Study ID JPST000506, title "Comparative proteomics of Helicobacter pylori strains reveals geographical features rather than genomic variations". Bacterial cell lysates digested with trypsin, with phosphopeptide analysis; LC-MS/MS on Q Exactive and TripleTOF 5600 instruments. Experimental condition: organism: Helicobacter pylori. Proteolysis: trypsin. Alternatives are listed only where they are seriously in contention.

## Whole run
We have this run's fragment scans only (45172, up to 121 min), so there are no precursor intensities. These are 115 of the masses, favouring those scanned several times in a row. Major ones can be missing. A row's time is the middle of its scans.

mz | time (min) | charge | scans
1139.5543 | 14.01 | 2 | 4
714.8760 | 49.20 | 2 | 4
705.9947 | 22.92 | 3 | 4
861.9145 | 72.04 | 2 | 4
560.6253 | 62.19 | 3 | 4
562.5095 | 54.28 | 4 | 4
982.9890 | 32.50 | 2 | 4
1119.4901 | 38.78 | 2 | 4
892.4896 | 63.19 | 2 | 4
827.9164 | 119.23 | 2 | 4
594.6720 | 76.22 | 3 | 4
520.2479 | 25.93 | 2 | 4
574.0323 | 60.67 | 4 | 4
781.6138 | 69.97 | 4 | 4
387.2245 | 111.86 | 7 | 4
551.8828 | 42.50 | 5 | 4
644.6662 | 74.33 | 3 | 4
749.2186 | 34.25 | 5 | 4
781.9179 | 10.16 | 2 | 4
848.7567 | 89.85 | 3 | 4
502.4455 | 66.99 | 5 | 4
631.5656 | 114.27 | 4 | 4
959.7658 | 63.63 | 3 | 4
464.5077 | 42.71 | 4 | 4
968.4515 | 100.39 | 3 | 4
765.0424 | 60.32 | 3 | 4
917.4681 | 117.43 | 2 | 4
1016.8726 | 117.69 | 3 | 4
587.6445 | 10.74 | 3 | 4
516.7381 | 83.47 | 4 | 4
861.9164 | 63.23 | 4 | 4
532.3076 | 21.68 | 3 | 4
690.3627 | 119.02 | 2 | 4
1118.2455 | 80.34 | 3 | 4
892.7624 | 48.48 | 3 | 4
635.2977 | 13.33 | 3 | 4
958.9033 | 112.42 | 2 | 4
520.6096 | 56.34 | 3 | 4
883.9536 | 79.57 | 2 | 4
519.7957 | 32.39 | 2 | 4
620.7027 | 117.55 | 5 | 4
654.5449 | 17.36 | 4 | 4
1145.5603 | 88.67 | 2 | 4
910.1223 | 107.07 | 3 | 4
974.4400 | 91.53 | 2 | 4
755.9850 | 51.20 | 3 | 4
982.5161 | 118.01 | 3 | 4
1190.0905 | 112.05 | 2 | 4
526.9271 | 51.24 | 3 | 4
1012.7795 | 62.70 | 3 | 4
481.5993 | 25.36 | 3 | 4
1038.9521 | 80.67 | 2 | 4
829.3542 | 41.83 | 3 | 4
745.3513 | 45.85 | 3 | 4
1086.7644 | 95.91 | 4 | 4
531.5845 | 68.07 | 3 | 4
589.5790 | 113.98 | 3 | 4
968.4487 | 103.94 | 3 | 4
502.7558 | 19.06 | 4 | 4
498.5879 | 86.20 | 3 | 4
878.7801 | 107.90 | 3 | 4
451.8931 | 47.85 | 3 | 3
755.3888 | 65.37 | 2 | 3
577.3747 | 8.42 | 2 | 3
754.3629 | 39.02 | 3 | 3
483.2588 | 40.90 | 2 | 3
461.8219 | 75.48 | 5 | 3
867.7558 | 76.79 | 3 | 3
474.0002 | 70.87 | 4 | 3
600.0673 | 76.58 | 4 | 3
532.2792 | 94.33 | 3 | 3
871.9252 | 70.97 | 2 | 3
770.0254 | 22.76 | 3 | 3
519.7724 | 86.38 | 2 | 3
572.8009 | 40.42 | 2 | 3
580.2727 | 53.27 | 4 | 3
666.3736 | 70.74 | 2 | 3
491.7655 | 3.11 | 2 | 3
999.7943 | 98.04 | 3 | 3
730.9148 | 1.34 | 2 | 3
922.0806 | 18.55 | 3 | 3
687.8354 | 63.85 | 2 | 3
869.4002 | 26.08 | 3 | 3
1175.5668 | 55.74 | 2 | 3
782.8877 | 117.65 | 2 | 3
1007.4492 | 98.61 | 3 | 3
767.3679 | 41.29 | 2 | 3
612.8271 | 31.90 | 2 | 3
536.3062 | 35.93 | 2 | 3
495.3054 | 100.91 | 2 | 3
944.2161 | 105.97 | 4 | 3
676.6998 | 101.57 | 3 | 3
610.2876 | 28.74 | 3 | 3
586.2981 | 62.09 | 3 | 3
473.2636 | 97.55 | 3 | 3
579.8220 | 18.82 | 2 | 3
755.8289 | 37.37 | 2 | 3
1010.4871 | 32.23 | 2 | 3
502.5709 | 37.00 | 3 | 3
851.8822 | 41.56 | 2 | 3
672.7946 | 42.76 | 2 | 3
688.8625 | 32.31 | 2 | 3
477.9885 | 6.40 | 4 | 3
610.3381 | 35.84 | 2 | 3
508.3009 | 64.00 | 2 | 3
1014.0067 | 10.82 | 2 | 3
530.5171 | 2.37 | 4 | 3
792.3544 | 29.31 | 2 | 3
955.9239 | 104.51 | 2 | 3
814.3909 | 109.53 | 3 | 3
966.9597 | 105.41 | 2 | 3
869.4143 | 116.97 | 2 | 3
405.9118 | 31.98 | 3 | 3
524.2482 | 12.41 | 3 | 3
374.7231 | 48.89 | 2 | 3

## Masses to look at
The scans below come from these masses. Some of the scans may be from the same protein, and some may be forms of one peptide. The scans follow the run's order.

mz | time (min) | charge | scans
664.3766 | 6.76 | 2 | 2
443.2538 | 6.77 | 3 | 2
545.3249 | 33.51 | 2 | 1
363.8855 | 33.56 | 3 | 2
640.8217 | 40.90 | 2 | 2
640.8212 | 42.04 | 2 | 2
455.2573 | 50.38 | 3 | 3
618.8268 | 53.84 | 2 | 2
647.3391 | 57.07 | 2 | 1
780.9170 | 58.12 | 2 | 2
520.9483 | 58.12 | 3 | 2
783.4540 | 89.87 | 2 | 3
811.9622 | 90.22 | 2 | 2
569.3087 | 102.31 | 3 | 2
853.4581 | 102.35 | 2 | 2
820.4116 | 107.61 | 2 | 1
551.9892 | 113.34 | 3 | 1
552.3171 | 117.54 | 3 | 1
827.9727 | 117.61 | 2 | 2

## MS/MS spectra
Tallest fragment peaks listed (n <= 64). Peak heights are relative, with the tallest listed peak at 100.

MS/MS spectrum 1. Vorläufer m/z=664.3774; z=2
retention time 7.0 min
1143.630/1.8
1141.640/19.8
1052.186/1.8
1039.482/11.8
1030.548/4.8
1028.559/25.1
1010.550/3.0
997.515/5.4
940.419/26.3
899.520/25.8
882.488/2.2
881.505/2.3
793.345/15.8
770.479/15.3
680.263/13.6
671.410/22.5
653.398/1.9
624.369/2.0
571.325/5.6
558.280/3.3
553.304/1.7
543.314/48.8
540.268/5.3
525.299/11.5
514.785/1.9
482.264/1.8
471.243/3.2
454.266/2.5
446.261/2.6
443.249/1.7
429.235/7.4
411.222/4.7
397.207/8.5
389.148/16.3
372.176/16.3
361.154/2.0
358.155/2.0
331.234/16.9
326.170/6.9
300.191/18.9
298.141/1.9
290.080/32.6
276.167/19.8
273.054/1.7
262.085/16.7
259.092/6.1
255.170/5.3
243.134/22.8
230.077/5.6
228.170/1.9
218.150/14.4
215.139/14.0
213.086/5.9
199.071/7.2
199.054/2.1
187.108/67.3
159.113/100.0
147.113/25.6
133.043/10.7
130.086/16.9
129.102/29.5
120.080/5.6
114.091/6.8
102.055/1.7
Peak labels: 159.113 a2; 187.108 b2; 543.314 y5; 129.102 y1-18; 899.520 y8; 147.113 y1; 1028.559 y9; 243.134 internal LE; 671.410 y6; 1141.640 y10; 300.191 b3; 130.086 y1-17; 331.234 y3; 372.176 internal LEE; 770.479 y7; 218.150 y2; 215.139 internal LE-28; 525.299 y5-18; 397.207 internal PDLA; 429.235 b4; 326.170 internal PDL; 259.092 internal EE; 213.086 internal PD; 571.325 y10(2+); 997.515 b9; 540.268 b5-18; 411.222 b4-18; 558.280 b5; 471.243 internal VLEE; 1010.550 y9-18; 446.261 y4; 454.266 internal EVKP; 881.505 y8-18; 882.488 b8; 653.398 y6-18; 514.785 y9(2+); 228.170 internal VK; 102.055 immonium E
Peptide: SVLEEVKPDLAK
Posterior probability: 99%
Not ruled out: none close
Protein: Cell shape-determining protein MreB (mreB, A0A2A6WC03)
Probably mixed in: C[Carbamidomethyl]EVFLC[Carbamidomethyl]EDTR (2+, m/z 664.78): 276.167 y2; 290.080 b2; 389.148 b3; 680.263 y5; 940.419 y7; 1039.482 y8

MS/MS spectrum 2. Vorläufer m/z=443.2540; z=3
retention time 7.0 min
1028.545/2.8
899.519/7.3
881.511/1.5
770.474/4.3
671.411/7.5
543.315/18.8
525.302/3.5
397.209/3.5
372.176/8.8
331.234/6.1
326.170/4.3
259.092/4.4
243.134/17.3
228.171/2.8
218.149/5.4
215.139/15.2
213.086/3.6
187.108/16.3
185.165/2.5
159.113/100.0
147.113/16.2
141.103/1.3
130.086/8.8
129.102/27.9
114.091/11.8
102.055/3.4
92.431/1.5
The same neutral mass as scan 1, in a different charge state and at about the same time. Recurring here: scan 1's b2, y1, y2, y3, y5, y6, y7 and y8.
Peak labels: 159.113 a2; 129.102 y1-18; 543.315 y5; 243.134 internal LE; 187.108 b2; 147.113 y1; 215.139 internal LE-28; 130.086 y1-17; 372.176 internal LEE; 671.411 y6; 899.519 y8; 331.234 y3; 218.149 y2; 259.092 internal EE; 770.474 y7; 326.170 internal PDL; 213.086 internal PD; 525.302 y5-18; 397.209 internal PDLA; 102.055 immonium E; 228.171 internal VK; 881.511 y8-18
Peptide: SVLEEVKPDLAK
Posterior probability: 99%
Not ruled out: none close
Protein: Cell shape-determining protein MreB (mreB, A0A2A6WC03)

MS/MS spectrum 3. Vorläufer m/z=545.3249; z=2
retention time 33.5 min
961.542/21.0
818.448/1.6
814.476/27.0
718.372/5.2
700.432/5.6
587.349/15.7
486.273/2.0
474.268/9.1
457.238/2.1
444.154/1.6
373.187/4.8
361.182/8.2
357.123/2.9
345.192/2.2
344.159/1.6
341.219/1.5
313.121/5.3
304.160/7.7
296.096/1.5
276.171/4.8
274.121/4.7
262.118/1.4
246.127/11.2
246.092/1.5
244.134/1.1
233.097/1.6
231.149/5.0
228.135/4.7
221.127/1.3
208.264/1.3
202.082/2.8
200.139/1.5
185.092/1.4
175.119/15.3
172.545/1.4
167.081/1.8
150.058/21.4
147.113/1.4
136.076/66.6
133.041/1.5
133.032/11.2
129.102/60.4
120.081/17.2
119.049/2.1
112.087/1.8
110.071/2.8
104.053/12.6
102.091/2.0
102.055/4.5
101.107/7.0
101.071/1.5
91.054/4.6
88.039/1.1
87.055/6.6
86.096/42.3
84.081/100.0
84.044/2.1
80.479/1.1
Peak labels: 84.081 immonium K-17; 86.096 immonium L/I; 814.476 y7; 961.542 y8; 120.081 immonium F; 587.349 y5; 175.119 y1; 474.268 y4; 361.182 y3; 304.160 y2; 101.107 a1; 87.055 immonium N; 700.432 y6; 276.171 b2; 373.187 b3-17; 102.055 immonium E; 84.044 immonium E-18; 457.238 y4-17; 486.273 b4-17; 112.087 immonium R-17; 344.159 y3-17; 341.219 internal NLL
Peptide: KFNLLIGER
Posterior probability: 99%
Not ruled out: none close
Protein: Cell shape-determining protein MreB (mreB, A0A2A6WC03)

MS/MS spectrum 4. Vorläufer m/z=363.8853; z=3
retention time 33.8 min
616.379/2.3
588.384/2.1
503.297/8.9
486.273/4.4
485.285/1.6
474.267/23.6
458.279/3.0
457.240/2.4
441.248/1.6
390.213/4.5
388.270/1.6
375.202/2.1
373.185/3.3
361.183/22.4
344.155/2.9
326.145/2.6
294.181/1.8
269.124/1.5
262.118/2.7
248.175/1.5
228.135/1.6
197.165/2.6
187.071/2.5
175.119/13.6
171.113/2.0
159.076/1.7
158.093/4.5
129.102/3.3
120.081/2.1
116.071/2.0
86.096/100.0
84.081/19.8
The same neutral mass as scan 3, at another charge and at about the same time. The peaks in common include that scan's y1, y3 and y4.
Peak labels: 86.096 immonium L/I; 474.267 y4; 361.183 y3; 84.081 immonium K-17; 175.119 y1; 503.297 b4; 390.213 b3; 158.093 y1-17; 486.273 b4-17; 373.185 b3-17; 344.155 y3-17; 262.118 internal FN; 187.071 internal GE; 457.240 y4-17; 616.379 b5; 588.384 a5; 120.081 immonium F; 375.202 internal FNL; 171.113 internal IG; 294.181 y5(2+); 159.076 internal GE-28; 485.285 b4-18; 228.135 internal NL; 248.175 a2
Peptide: KFNLLIGER
Posterior probability: 99%
Not ruled out: none close
Protein: Cell shape-determining protein MreB (mreB, A0A2A6WC03)

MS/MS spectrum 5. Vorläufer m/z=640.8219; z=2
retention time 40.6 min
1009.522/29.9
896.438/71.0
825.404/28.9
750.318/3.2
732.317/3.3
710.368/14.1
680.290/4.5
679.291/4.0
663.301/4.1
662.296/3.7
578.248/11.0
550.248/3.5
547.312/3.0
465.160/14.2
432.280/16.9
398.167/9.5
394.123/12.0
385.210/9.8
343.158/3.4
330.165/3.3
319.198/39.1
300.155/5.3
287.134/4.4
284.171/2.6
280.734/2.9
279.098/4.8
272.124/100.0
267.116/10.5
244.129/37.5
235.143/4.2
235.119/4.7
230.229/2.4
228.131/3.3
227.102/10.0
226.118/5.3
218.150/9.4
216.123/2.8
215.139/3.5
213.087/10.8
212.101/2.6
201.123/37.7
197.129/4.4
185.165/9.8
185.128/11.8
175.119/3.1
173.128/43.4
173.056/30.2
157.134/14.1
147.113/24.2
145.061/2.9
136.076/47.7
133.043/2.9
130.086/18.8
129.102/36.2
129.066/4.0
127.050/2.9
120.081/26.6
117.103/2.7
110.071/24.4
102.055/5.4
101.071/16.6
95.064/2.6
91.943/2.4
Peak labels: 272.124 b3; 896.438 y8; 136.076 immonium Y; 319.198 y3; 201.123 y2-17; 244.129 a3; 129.102 y1-18; 173.056 b2; 1009.522 y9; 825.404 y7; 147.113 y1; 130.086 y1-17; 432.280 y4; 465.160 internal ADYD; 157.134 internal IA-28; 710.368 y6; 394.123 internal DYD; 185.128 internal IA; 385.210 b4; 218.150 y2; 300.155 internal IAD; 279.098 internal DY; 197.129 internal IT-18; 215.139 internal IT; 330.165 internal DIT; 547.312 y5; 145.061 a2
Peptide: DGVIADYDITAK
Posterior probability: 99%
Not ruled out: none close
Protein: Cell shape-determining protein MreB (mreB, A0A2A6WC03)

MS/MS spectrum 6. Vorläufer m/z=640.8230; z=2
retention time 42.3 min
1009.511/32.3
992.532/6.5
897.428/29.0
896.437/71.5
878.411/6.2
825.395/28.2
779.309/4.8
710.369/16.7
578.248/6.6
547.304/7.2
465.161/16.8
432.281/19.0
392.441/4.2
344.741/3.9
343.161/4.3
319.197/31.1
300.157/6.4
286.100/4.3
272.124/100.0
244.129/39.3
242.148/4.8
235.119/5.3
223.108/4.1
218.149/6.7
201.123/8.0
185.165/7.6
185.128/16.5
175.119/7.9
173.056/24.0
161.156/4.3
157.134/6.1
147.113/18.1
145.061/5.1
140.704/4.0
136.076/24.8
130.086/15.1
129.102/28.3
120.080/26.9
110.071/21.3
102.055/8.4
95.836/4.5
The same precursor as scan 5, but 2 min later. Recurring here: scan 5's y2, y3, y4, y5, y6, y7, y8 and y9.
Peak labels: 272.124 b3; 896.437 y8; 244.129 a3; 1009.511 y9; 319.197 y3; 129.102 y1-18; 825.395 y7; 136.076 immonium Y; 173.056 b2; 432.281 y4; 147.113 y1; 465.161 internal ADYD; 710.369 y6; 185.128 internal IA; 130.086 y1-17; 201.123 y2-17; 547.304 y5; 218.149 y2; 300.157 internal IAD; 878.411 y8-18; 157.134 internal IA-28; 145.061 a2
Peptide: DGVIADYDITAK
Posterior probability: 99%
Not ruled out: none close
Protein: Cell shape-determining protein MreB (mreB, A0A2A6WC03)

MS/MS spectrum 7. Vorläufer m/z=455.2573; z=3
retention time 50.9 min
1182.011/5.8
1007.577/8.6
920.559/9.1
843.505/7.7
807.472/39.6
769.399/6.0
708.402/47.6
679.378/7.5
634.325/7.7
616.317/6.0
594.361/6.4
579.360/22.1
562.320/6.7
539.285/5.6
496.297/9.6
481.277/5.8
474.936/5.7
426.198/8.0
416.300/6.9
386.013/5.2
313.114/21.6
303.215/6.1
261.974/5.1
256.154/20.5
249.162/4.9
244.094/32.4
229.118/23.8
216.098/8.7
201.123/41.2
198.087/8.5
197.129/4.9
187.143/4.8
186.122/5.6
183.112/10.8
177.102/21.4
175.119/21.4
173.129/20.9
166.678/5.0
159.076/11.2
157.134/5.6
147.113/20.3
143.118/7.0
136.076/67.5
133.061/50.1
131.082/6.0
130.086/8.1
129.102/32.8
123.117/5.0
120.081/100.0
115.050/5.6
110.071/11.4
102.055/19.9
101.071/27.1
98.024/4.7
Peak labels: 136.076 immonium Y; 708.402 y5; 201.123 a2; 807.472 y6; 129.102 y1-18; 101.071 immonium Q; 229.118 b2; 579.360 y4; 147.113 y1; 102.055 immonium E; 920.559 y7; 1007.577 y8; 130.086 y1-17; 426.198 b4-18; 416.300 y3; 303.215 y2; 539.285 b5-18
Peptide: LDQSIVEYIRK
Posterior probability: 99%
Not ruled out: none close
Protein: Cell shape-determining protein MreB (mreB, A0A2A6WC03)

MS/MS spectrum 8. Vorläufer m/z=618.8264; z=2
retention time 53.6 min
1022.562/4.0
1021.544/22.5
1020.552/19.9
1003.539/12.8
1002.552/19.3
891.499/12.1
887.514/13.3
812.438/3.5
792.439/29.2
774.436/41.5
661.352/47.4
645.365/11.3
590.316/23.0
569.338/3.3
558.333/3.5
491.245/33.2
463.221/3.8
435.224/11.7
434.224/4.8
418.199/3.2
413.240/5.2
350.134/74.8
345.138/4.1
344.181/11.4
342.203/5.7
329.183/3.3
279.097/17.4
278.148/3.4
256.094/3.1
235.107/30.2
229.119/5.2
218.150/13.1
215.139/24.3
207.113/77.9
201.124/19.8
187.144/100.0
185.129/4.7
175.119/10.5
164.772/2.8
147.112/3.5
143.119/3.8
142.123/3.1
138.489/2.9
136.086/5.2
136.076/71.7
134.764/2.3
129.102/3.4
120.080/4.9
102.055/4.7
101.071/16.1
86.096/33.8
Peak labels: 207.113 a2; 350.134 b3; 136.076 immonium Y; 661.352 y7; 774.436 y8; 86.096 immonium L/I; 491.245 y5; 235.107 b2; 590.316 y6; 201.124 y2-17; 1002.552 y10; 279.097 internal YD; 887.514 y9; 218.150 y2; 435.224 a4; 342.203 internal DIL; 229.119 internal DI; 413.240 internal DILA; 434.224 y4; 185.129 internal LA; 102.055 immonium E; 345.138 internal GSEA; 463.221 b4; 147.112 y1; 129.102 y1-18; 329.183 y3-18
Peptide: AYDILAVGSEAK
Posterior probability: 99%
Not ruled out: none close
Protein: Cell shape-determining protein MreB (mreB, A0A2A6WC03)
Probably mixed in: TIEVFSQAAIR (2+, m/z 617.84): 175.119 y1; 215.139 b2; 344.181 b3; 558.333 y5; 645.365 y6; 792.439 y7; 891.499 y8; 1020.552 y9

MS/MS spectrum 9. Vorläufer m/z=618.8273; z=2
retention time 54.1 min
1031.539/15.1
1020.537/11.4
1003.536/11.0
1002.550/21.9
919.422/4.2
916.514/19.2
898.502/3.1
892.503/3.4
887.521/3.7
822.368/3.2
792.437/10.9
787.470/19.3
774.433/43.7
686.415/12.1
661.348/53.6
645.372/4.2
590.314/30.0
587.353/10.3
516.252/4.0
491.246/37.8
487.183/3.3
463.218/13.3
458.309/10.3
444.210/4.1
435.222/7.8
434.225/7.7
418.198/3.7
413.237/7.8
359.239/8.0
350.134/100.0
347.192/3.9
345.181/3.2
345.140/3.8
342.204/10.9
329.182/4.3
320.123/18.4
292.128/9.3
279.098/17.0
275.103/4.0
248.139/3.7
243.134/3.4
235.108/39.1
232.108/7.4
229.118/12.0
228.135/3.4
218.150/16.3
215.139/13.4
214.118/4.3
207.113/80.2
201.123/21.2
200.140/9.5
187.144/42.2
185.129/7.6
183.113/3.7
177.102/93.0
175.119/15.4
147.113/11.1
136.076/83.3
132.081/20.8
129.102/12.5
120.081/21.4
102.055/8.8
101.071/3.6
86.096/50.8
Same precursor as scan 8. The peaks in common include scan 8's y2, y4, y5, y6, y7, y8, y9 and y10.
Peak labels: 350.134 b3; 136.076 immonium Y; 207.113 a2; 661.348 y7; 86.096 immonium L/I; 774.433 y8; 235.108 b2; 491.246 y5; 590.314 y6; 1002.550 y10; 201.123 y2-17; 279.098 internal YD; 218.150 y2; 463.218 b4; 129.102 y1-18; 229.118 internal DI; 147.113 y1; 342.204 internal DIL; 200.140 y2-18; 102.055 immonium E; 435.222 a4; 413.237 internal DILA; 434.225 y4; 185.129 internal LA; 329.182 y3-18; 347.192 y3; 345.140 internal GSEA; 887.521 y9; 228.135 internal AVG
Peptide: AYDILAVGSEAK
Posterior probability: 99%
Not ruled out: none close
Protein: Cell shape-determining protein MreB (mreB, A0A2A6WC03)

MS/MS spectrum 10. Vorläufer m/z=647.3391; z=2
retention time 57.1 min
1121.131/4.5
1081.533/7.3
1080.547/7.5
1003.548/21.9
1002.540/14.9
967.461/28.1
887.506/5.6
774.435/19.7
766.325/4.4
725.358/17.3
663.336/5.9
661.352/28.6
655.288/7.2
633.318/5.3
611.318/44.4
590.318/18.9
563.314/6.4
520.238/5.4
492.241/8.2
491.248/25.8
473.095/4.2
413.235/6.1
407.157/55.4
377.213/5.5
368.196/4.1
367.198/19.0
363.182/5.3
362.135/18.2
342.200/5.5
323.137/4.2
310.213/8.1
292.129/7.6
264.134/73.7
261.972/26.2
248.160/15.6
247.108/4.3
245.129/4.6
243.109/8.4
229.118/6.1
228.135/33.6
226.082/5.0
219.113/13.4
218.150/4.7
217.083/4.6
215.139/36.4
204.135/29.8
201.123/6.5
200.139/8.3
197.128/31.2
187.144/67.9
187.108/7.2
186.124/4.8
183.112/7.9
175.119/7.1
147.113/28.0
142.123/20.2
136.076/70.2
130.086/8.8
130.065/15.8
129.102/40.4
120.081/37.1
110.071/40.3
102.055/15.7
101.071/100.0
Relative to scan 9, this peptide measures about 57.02 Da heavier. Recurring here: scan 9's y1, y2, y5, y6, y7, y8, y9 and y10. Shifted by that mass: scan 9's b2 to 292.129, b3 to 407.157, b4 to 520.238.
Peak labels: 101.071 a1; 264.134 a2; 136.076 immonium Y; 407.157 b3; 129.102 y1-18; 228.135 internal AVG; 661.352 y7; 147.113 y1; 491.248 y5; 774.435 y8; 590.318 y6; 102.055 immonium E; 1002.540 y10; 130.086 y1-17; 200.139 y2-18; 292.129 b2; 201.123 y2-17; 887.506 y9; 342.200 internal DIL; 520.238 b4; 633.318 b5; 218.150 y2
Peptide: [Carbamidomethyl]-AYDILAVGSEAK
Posterior probability: 70%
Not ruled out: other - 30%
Protein: Cell shape-determining protein MreB (mreB, A0A2A6WC03), if the peptide is right

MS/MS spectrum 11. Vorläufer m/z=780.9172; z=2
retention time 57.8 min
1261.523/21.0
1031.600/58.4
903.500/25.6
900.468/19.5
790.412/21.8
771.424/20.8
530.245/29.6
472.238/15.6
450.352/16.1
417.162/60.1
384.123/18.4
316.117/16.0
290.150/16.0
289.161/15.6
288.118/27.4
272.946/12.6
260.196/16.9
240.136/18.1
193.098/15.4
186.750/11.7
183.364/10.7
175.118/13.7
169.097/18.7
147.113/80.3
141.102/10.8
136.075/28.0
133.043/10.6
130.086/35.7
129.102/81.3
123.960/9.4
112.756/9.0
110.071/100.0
Peak labels: 129.102 y1-18; 147.113 y1; 417.162 b4; 1031.600 y9; 130.086 y1-17; 530.245 b5; 288.118 b3; 903.500 y8; 790.412 y7; 771.424 b7; 900.468 b8; 260.196 y2; 133.043 immonium C(cam)
Peptide: TGEEIKIEIGC[Carbamidomethyl]AIK
Posterior probability: 99%
Not ruled out: none close
Protein: Cell shape-determining protein MreB (mreB, A0A2A6WC03)

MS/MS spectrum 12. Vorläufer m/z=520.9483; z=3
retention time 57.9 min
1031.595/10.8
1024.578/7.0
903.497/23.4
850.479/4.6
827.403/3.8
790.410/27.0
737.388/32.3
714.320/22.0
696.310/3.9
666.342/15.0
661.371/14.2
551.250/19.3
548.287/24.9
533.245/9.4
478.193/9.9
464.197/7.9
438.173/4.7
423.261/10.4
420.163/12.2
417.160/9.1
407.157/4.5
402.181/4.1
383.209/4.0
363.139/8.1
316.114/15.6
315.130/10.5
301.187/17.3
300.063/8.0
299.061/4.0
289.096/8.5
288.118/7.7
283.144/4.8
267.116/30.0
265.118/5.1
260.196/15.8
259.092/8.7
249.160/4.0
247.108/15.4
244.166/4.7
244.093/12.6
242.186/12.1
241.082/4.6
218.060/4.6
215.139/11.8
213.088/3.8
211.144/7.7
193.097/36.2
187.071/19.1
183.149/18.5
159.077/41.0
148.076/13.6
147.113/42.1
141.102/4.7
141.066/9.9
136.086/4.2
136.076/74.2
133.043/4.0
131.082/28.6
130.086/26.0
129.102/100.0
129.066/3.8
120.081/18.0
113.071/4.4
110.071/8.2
The same neutral mass as scan 11, at another charge and at about the same time. Recurring here: scan 11's b3, b4, y1, y2, y7, y8 and y9.
Peak labels: 129.102 y1-18; 147.113 y1; 159.077 b2; 131.082 a2; 790.410 y7; 130.086 y1-17; 548.287 y5; 903.497 y8; 260.196 y2; 316.114 internal GEE; 661.371 y6; 242.186 y2-18; 1031.595 y9; 141.066 b2-18; 417.160 b4; 289.096 internal GC[Carbamidomethyl]A; 288.118 b3; 402.181 internal IGC[Carbamidomethyl]A; 133.043 immonium C(cam)
Peptide: TGEEIKIEIGC[Carbamidomethyl]AIK
Posterior probability: 99%
Not ruled out: none close
Protein: Cell shape-determining protein MreB (mreB, A0A2A6WC03)

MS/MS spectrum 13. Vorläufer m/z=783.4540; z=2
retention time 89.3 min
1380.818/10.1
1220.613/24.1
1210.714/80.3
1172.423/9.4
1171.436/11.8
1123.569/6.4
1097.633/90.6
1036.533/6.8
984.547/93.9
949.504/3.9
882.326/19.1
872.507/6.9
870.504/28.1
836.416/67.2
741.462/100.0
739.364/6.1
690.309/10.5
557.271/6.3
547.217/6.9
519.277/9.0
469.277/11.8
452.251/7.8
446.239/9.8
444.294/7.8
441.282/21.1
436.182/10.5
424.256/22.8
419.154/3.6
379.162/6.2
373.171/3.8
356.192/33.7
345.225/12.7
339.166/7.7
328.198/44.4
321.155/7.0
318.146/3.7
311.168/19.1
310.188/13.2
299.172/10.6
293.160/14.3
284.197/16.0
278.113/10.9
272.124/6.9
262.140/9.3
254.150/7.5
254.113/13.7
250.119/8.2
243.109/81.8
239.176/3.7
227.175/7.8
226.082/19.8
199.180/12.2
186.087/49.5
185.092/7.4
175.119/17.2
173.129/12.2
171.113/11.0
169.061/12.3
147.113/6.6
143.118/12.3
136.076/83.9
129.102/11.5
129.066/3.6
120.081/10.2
Peak labels: 741.462 y7; 984.547 y9; 1097.633 y10; 243.109 b3; 1210.714 y11; 186.087 b2; 328.198 y3-17; 356.192 b4; 870.504 y8; 441.282 a5; 226.082 b3-17; 175.119 y1; 284.197 internal GII; 345.225 y3; 169.061 b2-17; 143.118 internal GI-28; 199.180 internal II-28; 469.277 b5; 171.113 internal GI; 299.172 internal QGI; 1380.818 y13; 227.175 internal II; 452.251 b5-17; 444.294 y4; 339.166 b4-17; 185.092 internal PS
Peptide: GQGIIINEPSIVAVR
Posterior probability: 99%
Not ruled out: none close
Protein: Cell shape-determining protein MreB (mreB, A0A2A6WC03)

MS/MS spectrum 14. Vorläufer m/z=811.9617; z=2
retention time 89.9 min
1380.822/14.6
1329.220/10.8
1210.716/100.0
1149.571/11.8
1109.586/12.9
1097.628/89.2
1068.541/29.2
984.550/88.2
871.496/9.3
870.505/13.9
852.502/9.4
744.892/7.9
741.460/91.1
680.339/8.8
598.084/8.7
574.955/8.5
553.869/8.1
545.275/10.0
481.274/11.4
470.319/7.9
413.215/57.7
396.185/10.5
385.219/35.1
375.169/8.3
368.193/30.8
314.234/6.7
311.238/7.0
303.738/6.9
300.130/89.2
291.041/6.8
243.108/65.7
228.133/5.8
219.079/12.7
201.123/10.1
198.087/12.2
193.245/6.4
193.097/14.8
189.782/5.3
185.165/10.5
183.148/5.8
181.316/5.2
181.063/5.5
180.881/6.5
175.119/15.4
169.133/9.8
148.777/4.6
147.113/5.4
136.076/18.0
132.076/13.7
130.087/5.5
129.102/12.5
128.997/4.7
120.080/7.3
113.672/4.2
Relative to scan 13, the neutral mass is about 57.02 Da heavier. Recurring here: that scan's y1, y7, y8, y9, y10, y11 and y13. Moved by the same mass: that scan's b2 to 243.108, b3 to 300.130, b4 to 413.215.
Peak labels: 1210.716 y11; 741.460 y7; 1097.628 y10; 300.130 b3; 984.550 y9; 243.108 b2; 413.215 b4; 385.219 a4; 175.119 y1; 1380.822 y13; 870.505 y8; 396.185 b4-17; 201.123 internal SI; 852.502 y8-18; 228.133 internal IN
Peptide: [Carbamidomethyl]-GQGIIINEPSIVAVR
Posterior probability: 70%
Not ruled out: other - 30%
Protein: Cell shape-determining protein MreB (mreB, A0A2A6WC03), if the peptide is right

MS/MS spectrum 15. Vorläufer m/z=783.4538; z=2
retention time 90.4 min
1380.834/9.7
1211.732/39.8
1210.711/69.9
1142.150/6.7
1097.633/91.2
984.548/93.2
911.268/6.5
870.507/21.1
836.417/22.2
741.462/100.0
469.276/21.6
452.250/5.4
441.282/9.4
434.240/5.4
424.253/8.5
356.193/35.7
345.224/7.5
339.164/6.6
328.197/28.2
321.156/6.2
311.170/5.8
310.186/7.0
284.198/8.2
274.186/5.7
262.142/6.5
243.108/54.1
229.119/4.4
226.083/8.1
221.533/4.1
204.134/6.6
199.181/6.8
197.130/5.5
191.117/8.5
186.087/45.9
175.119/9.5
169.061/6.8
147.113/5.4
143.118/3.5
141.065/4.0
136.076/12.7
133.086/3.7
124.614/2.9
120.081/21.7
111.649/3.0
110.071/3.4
Same precursor as scan 13. Recurring here: that scan's b5, y1, y3, y7, y8, y9, y10 and y11.
Peak labels: 741.462 y7; 984.548 y9; 1097.633 y10; 1210.711 y11; 243.108 b3; 186.087 b2; 356.193 b4; 328.197 y3-17; 469.276 b5; 870.507 y8; 175.119 y1; 441.282 a5; 284.198 internal GII; 226.083 b3-17; 345.224 y3; 169.061 b2-17; 339.164 b4-17; 274.186 y2; 452.250 b5-17
Peptide: GQGIIINEPSIVAVR
Posterior probability: 99%
Not ruled out: none close
Protein: Cell shape-determining protein MreB (mreB, A0A2A6WC03)

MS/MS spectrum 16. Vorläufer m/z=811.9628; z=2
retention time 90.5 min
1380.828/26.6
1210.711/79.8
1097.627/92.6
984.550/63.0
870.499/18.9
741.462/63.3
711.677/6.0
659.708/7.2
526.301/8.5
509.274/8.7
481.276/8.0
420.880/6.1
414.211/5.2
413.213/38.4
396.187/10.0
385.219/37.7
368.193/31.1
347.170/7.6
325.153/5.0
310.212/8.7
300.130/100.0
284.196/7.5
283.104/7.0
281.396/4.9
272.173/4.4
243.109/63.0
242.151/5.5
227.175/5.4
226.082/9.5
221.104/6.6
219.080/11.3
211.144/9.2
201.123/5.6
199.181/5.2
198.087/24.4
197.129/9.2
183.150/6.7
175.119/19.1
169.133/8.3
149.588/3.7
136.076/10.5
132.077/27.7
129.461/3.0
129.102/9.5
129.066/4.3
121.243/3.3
Relative to scan 13, this peptide measures about 57.02 Da heavier. Shared peaks include scan 13's y1, y7, y8, y9, y10, y11 and y13. Moved by the same mass: scan 13's b2 to 243.109, b3 to 300.130, b4 to 413.213, b5 to 526.301.
Peak labels: 300.130 b3; 1097.627 y10; 1210.711 y11; 741.462 y7; 243.109 b2; 984.550 y9; 413.213 b4; 385.219 a4; 1380.828 y13; 175.119 y1; 870.499 y8; 396.187 b4-17; 226.082 b2-17; 509.274 b5-17; 526.301 b5; 284.196 internal GII; 283.104 b3-17; 201.123 internal SI; 227.175 internal II; 199.181 internal II-28
Peptide: [Carbamidomethyl]-GQGIIINEPSIVAVR
Posterior probability: 50%
Not ruled out: other - 50%
Protein: Cell shape-determining protein MreB (mreB, A0A2A6WC03), if the peptide is right

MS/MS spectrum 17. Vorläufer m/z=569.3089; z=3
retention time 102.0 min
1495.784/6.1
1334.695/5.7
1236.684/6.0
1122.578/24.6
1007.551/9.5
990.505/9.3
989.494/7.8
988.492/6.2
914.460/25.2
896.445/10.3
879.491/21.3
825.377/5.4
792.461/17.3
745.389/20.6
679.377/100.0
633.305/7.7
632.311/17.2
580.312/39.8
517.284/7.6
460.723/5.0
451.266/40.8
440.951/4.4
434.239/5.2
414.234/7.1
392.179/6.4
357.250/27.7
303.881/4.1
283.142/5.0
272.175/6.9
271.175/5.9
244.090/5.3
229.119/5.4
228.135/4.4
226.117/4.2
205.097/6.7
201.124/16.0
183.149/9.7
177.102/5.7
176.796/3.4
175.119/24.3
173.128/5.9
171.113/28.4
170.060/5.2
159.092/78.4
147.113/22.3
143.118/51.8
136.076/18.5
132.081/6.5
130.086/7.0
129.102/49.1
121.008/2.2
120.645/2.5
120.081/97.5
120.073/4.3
Peak labels: 679.377 y5; 143.118 a2; 451.266 y3; 580.312 y4; 171.113 b2; 914.460 b9; 1122.578 y9; 175.119 y1; 879.491 y7; 136.076 immonium Y; 792.461 y6; 201.124 internal SI; 896.445 b9-18; 1007.551 y8; 414.234 internal GDKL; 392.179 internal VEY; 271.175 y2-17; 173.128 internal SI-28; 229.119 internal LD; 434.239 y3-17; 228.135 b3
Peptide: VAGDKLDQSIVEYIR
Posterior probability: 99%
Not ruled out: none close
Protein: Cell shape-determining protein MreB (mreB, A0A2A6WC03)
Probably mixed in: FGWIDC[Carbamidomethyl]PIK (2+, m/z 568.28): 147.113 y1; 205.097 b2; 357.250 y3; 517.284 y4; 632.311 y5; 745.389 y6; 988.492 y8

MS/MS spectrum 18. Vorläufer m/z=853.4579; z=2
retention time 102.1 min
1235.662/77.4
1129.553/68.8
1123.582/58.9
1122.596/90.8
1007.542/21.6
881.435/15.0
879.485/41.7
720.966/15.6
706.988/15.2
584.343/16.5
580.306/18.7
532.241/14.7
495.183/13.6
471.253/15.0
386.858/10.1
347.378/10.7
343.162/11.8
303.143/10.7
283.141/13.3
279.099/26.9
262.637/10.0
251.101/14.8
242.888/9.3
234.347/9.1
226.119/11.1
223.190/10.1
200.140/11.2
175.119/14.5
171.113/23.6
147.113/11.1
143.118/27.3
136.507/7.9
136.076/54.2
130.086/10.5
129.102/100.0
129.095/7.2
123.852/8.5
Same neutral mass as scan 17, at another charge and at about the same time. The peaks in common include that scan's b2, y1, y4, y7, y8 and y9.
Peak labels: 1122.596 y9; 1235.662 y10; 136.076 immonium Y; 879.485 y7; 143.118 a2; 171.113 b2; 1007.542 y8; 580.306 y4; 584.343 b6; 471.253 b5; 175.119 y1; 343.162 b4; 200.140 a3
Peptide: VAGDKLDQSIVEYIR
Posterior probability: 99%
Not ruled out: none close
Protein: Cell shape-determining protein MreB (mreB, A0A2A6WC03)

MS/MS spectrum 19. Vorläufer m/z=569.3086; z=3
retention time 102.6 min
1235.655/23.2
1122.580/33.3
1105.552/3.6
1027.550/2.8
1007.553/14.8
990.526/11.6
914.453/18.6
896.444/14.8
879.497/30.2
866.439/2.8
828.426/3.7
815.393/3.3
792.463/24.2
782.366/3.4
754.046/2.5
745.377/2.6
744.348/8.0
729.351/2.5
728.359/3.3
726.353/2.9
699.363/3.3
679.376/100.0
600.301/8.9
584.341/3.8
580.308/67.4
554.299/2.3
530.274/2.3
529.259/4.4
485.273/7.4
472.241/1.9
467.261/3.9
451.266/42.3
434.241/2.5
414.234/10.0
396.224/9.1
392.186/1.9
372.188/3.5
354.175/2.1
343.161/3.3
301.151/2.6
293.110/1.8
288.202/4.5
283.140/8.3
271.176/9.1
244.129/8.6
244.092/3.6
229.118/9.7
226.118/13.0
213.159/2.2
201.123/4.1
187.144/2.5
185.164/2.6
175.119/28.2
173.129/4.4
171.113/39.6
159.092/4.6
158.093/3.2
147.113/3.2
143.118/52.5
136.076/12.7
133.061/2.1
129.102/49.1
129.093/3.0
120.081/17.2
The same precursor as scan 17. Recurring here: scan 17's y1, y3, y4, y5, y6, y7, y8 and y9.
Peak labels: 679.376 y5; 580.308 y4; 143.118 a2; 451.266 y3; 171.113 b2; 1122.580 y9; 879.497 y7; 175.119 y1; 792.463 y6; 1235.655 y10; 914.453 b9; 896.444 b9-18; 1007.553 y8; 136.076 immonium Y; 990.526 y8-17; 414.234 internal GDKL; 229.118 internal LD; 271.176 y2-17; 244.129 internal DK; 485.273 internal KLDQ; 288.202 y2; 173.129 internal SI-28; 201.123 internal SI; 584.341 b6; 1105.552 y9-17; 244.092 internal DQ; 372.188 internal AGDK; 343.161 b4; 699.363 b7; 158.093 y1-17; 1027.550 b10; 185.164 internal IV-28; 301.151 internal GDK; 434.241 y3-17; 213.159 internal IV; 472.241 internal DKLD
Peptide: VAGDKLDQSIVEYIR
Posterior probability: 99%
Not ruled out: none close
Protein: Cell shape-determining protein MreB (mreB, A0A2A6WC03)

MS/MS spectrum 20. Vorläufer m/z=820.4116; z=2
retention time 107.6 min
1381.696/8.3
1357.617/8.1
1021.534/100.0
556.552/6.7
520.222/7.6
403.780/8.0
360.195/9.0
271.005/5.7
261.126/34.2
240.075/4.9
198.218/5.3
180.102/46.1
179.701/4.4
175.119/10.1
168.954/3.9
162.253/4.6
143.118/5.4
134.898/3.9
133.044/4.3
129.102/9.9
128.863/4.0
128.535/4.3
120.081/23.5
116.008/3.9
Peak labels: 1021.534 y9; 261.126 b2; 175.119 y1; 360.195 b3; 520.222 b4; 133.044 immonium C(cam)
Peptide: IM[Oxidation]VC[Carbamidomethyl]VPYGLTSVER
Posterior probability: 90%
Not ruled out: none close
Protein: Cell shape-determining protein MreB (mreB, A0A2A6WC03)

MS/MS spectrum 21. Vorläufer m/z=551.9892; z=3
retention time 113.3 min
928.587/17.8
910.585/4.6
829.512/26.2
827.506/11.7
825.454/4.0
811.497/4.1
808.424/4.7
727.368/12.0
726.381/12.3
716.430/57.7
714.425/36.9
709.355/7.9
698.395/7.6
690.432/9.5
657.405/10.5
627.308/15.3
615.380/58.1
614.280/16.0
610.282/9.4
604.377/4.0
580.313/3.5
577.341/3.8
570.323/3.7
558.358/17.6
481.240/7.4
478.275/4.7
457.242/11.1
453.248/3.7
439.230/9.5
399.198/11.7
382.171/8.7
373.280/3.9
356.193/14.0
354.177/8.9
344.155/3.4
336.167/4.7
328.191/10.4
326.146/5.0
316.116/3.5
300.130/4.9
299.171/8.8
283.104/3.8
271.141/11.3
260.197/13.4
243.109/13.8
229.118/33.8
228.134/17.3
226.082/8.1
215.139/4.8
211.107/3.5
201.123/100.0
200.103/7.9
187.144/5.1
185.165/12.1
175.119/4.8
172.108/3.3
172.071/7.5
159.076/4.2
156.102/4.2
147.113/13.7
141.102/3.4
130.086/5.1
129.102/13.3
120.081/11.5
Peak labels: 201.123 a2; 615.380 y7; 716.430 y8; 229.118 b2; 829.512 y9; 928.587 y10; 558.358 y6; 228.134 internal VQ; 627.308 b6; 243.109 internal QN; 147.113 y1; 260.197 y2; 129.102 y1-18; 726.381 b7; 399.198 internal VQNG; 271.141 internal NGV; 328.191 b3; 610.282 b6-17; 299.171 internal GGAL; 709.355 b7-17; 172.071 internal NG; 187.144 y3(2+); 130.086 y1-17; 300.130 internal QNG; 215.139 internal LT; 808.424 b8-17; 910.585 y10-18; 159.076 internal TG; 811.497 y9-18; 825.454 b8; 373.280 y3; 211.107 b2-18
Peptide: DIVQNGVVLTGGGALIK
Posterior probability: 99%
Not ruled out: none close
Protein: Cell shape-determining protein MreB (mreB, A0A2A6WC03)

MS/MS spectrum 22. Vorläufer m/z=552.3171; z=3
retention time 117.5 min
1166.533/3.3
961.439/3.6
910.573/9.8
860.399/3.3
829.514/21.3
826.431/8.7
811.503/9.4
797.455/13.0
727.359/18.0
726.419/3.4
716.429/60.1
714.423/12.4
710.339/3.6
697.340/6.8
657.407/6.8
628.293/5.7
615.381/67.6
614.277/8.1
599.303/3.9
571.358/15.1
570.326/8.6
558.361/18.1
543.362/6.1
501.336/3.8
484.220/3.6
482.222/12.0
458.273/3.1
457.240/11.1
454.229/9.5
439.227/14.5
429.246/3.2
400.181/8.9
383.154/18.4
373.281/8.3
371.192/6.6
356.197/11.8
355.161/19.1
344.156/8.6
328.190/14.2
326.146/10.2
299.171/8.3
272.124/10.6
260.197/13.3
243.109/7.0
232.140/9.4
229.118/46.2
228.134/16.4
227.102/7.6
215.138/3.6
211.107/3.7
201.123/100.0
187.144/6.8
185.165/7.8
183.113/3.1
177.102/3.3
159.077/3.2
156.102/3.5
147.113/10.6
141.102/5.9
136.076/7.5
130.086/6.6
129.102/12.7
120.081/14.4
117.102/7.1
Relative to scan 21, this peptide measures about 0.98 Da heavier. Shared peaks include that scan's y1, y2, y3, y3(2+), y6, y7, y8 and y9. Moved by the same mass: that scan's b6 to 628.293, b7 to 727.359, b8 to 826.431.
Peak labels: 201.123 a2; 615.381 y7; 716.429 y8; 229.118 b2; 829.514 y9; 558.361 y6; 727.359 b7; 228.134 internal VQ; 328.190 b3; 260.197 y2; 129.102 y1-18; 272.124 internal N[Deamidated]GV; 147.113 y1; 910.573 y10-18; 811.503 y9-18; 400.181 internal VQN[Deamidated]G; 826.431 b8; 373.281 y3; 299.171 internal GGAL; 243.109 internal GGGA; 187.144 y3(2+); 371.192 internal N[Deamidated]GVV; 130.086 y1-17; 628.293 b6; 501.336 y5; 211.107 b2-18; 215.138 internal LT; 710.339 b7-17; 159.077 internal TG
Peptide: DIVQN[Deamidated]GVVLTGGGALIK
Posterior probability: 95%
Not ruled out: none close
Protein: Cell shape-determining protein MreB (mreB, A0A2A6WC03)

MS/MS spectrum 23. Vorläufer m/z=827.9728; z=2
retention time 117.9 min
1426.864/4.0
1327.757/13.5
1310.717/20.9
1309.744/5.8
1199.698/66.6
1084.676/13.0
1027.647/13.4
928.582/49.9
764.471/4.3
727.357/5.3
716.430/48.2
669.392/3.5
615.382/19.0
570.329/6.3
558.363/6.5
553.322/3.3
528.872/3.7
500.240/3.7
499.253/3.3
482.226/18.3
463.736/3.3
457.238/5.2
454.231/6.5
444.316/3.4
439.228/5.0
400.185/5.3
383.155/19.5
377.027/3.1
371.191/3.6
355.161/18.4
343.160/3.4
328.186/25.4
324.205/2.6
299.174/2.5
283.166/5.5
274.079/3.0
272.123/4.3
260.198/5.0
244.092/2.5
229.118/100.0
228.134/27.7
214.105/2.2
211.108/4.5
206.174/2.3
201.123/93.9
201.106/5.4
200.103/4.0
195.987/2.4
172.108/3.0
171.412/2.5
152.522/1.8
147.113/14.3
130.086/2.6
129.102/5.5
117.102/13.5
Same neutral mass as scan 22, at another charge and at about the same time. Shared peaks include that scan's b2, b3, b7, y1, y2, y6, y7 and y8.
Peak labels: 229.118 b2; 201.123 a2; 1199.698 y13; 928.582 y10; 716.430 y8; 228.134 internal VQ; 328.186 b3; 615.382 y7; 147.113 y1; 1327.757 y14; 1027.647 y11; 1084.676 y12; 558.363 y6; 1309.744 y14-18; 129.102 y1-18; 727.357 b7; 400.185 internal VQN[Deamidated]G; 260.198 y2; 211.108 b2-18; 272.123 internal N[Deamidated]GV; 371.191 internal N[Deamidated]GVV; 343.160 internal VQN[Deamidated]; 444.316 y4; 130.086 y1-17; 299.174 internal GGAL; 244.092 internal QN[Deamidated]
Peptide: DIVQN[Deamidated]GVVLTGGGALIK
Posterior probability: 99%
Not ruled out: none close
Protein: Cell shape-determining protein MreB (mreB, A0A2A6WC03)

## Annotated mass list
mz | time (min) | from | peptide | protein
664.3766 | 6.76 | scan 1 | SVLEEVKPDLAK | mreB
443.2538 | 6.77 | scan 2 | SVLEEVKPDLAK | mreB
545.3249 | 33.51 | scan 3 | KFNLLIGER | mreB
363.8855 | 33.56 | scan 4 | KFNLLIGER | mreB
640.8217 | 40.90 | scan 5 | DGVIADYDITAK | mreB
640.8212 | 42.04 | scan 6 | DGVIADYDITAK | mreB
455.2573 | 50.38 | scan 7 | LDQSIVEYIRK | mreB
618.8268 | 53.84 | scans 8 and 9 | AYDILAVGSEAK | mreB
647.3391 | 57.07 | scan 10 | [Carbamidomethyl]-AYDILAVGSEAK (uncertain) | mreB, if the peptide is right
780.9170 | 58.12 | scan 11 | TGEEIKIEIGC[Carbamidomethyl]AIK | mreB
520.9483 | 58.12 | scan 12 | TGEEIKIEIGC[Carbamidomethyl]AIK | mreB
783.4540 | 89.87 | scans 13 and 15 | GQGIIINEPSIVAVR | mreB
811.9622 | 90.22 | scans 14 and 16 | [Carbamidomethyl]-GQGIIINEPSIVAVR (uncertain) | mreB, if the peptide is right
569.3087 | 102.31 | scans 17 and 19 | VAGDKLDQSIVEYIR | mreB
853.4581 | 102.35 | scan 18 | VAGDKLDQSIVEYIR | mreB
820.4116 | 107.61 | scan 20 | IM[Oxidation]VC[Carbamidomethyl]VPYGLTSVER | mreB
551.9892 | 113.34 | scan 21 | DIVQNGVVLTGGGALIK | mreB
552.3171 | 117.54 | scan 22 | DIVQN[Deamidated]GVVLTGGGALIK | mreB
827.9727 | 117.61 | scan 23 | DIVQN[Deamidated]GVVLTGGGALIK | mreB

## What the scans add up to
- Scans 1, 2, 3, 4, 5, 6, 7, 8, 9, 11, 12, 13, 15, 17, 18, 19, 20, 21, 22 and 23: 10 peptides of Cell shape-determining protein MreB (mreB, A0A2A6WC03). These scans cover residues 29-43, 51-62, 80-91, 111-124, 190-228 and 274-302 of its 347 residues. Scans 10, 14 and 16 may belong here too.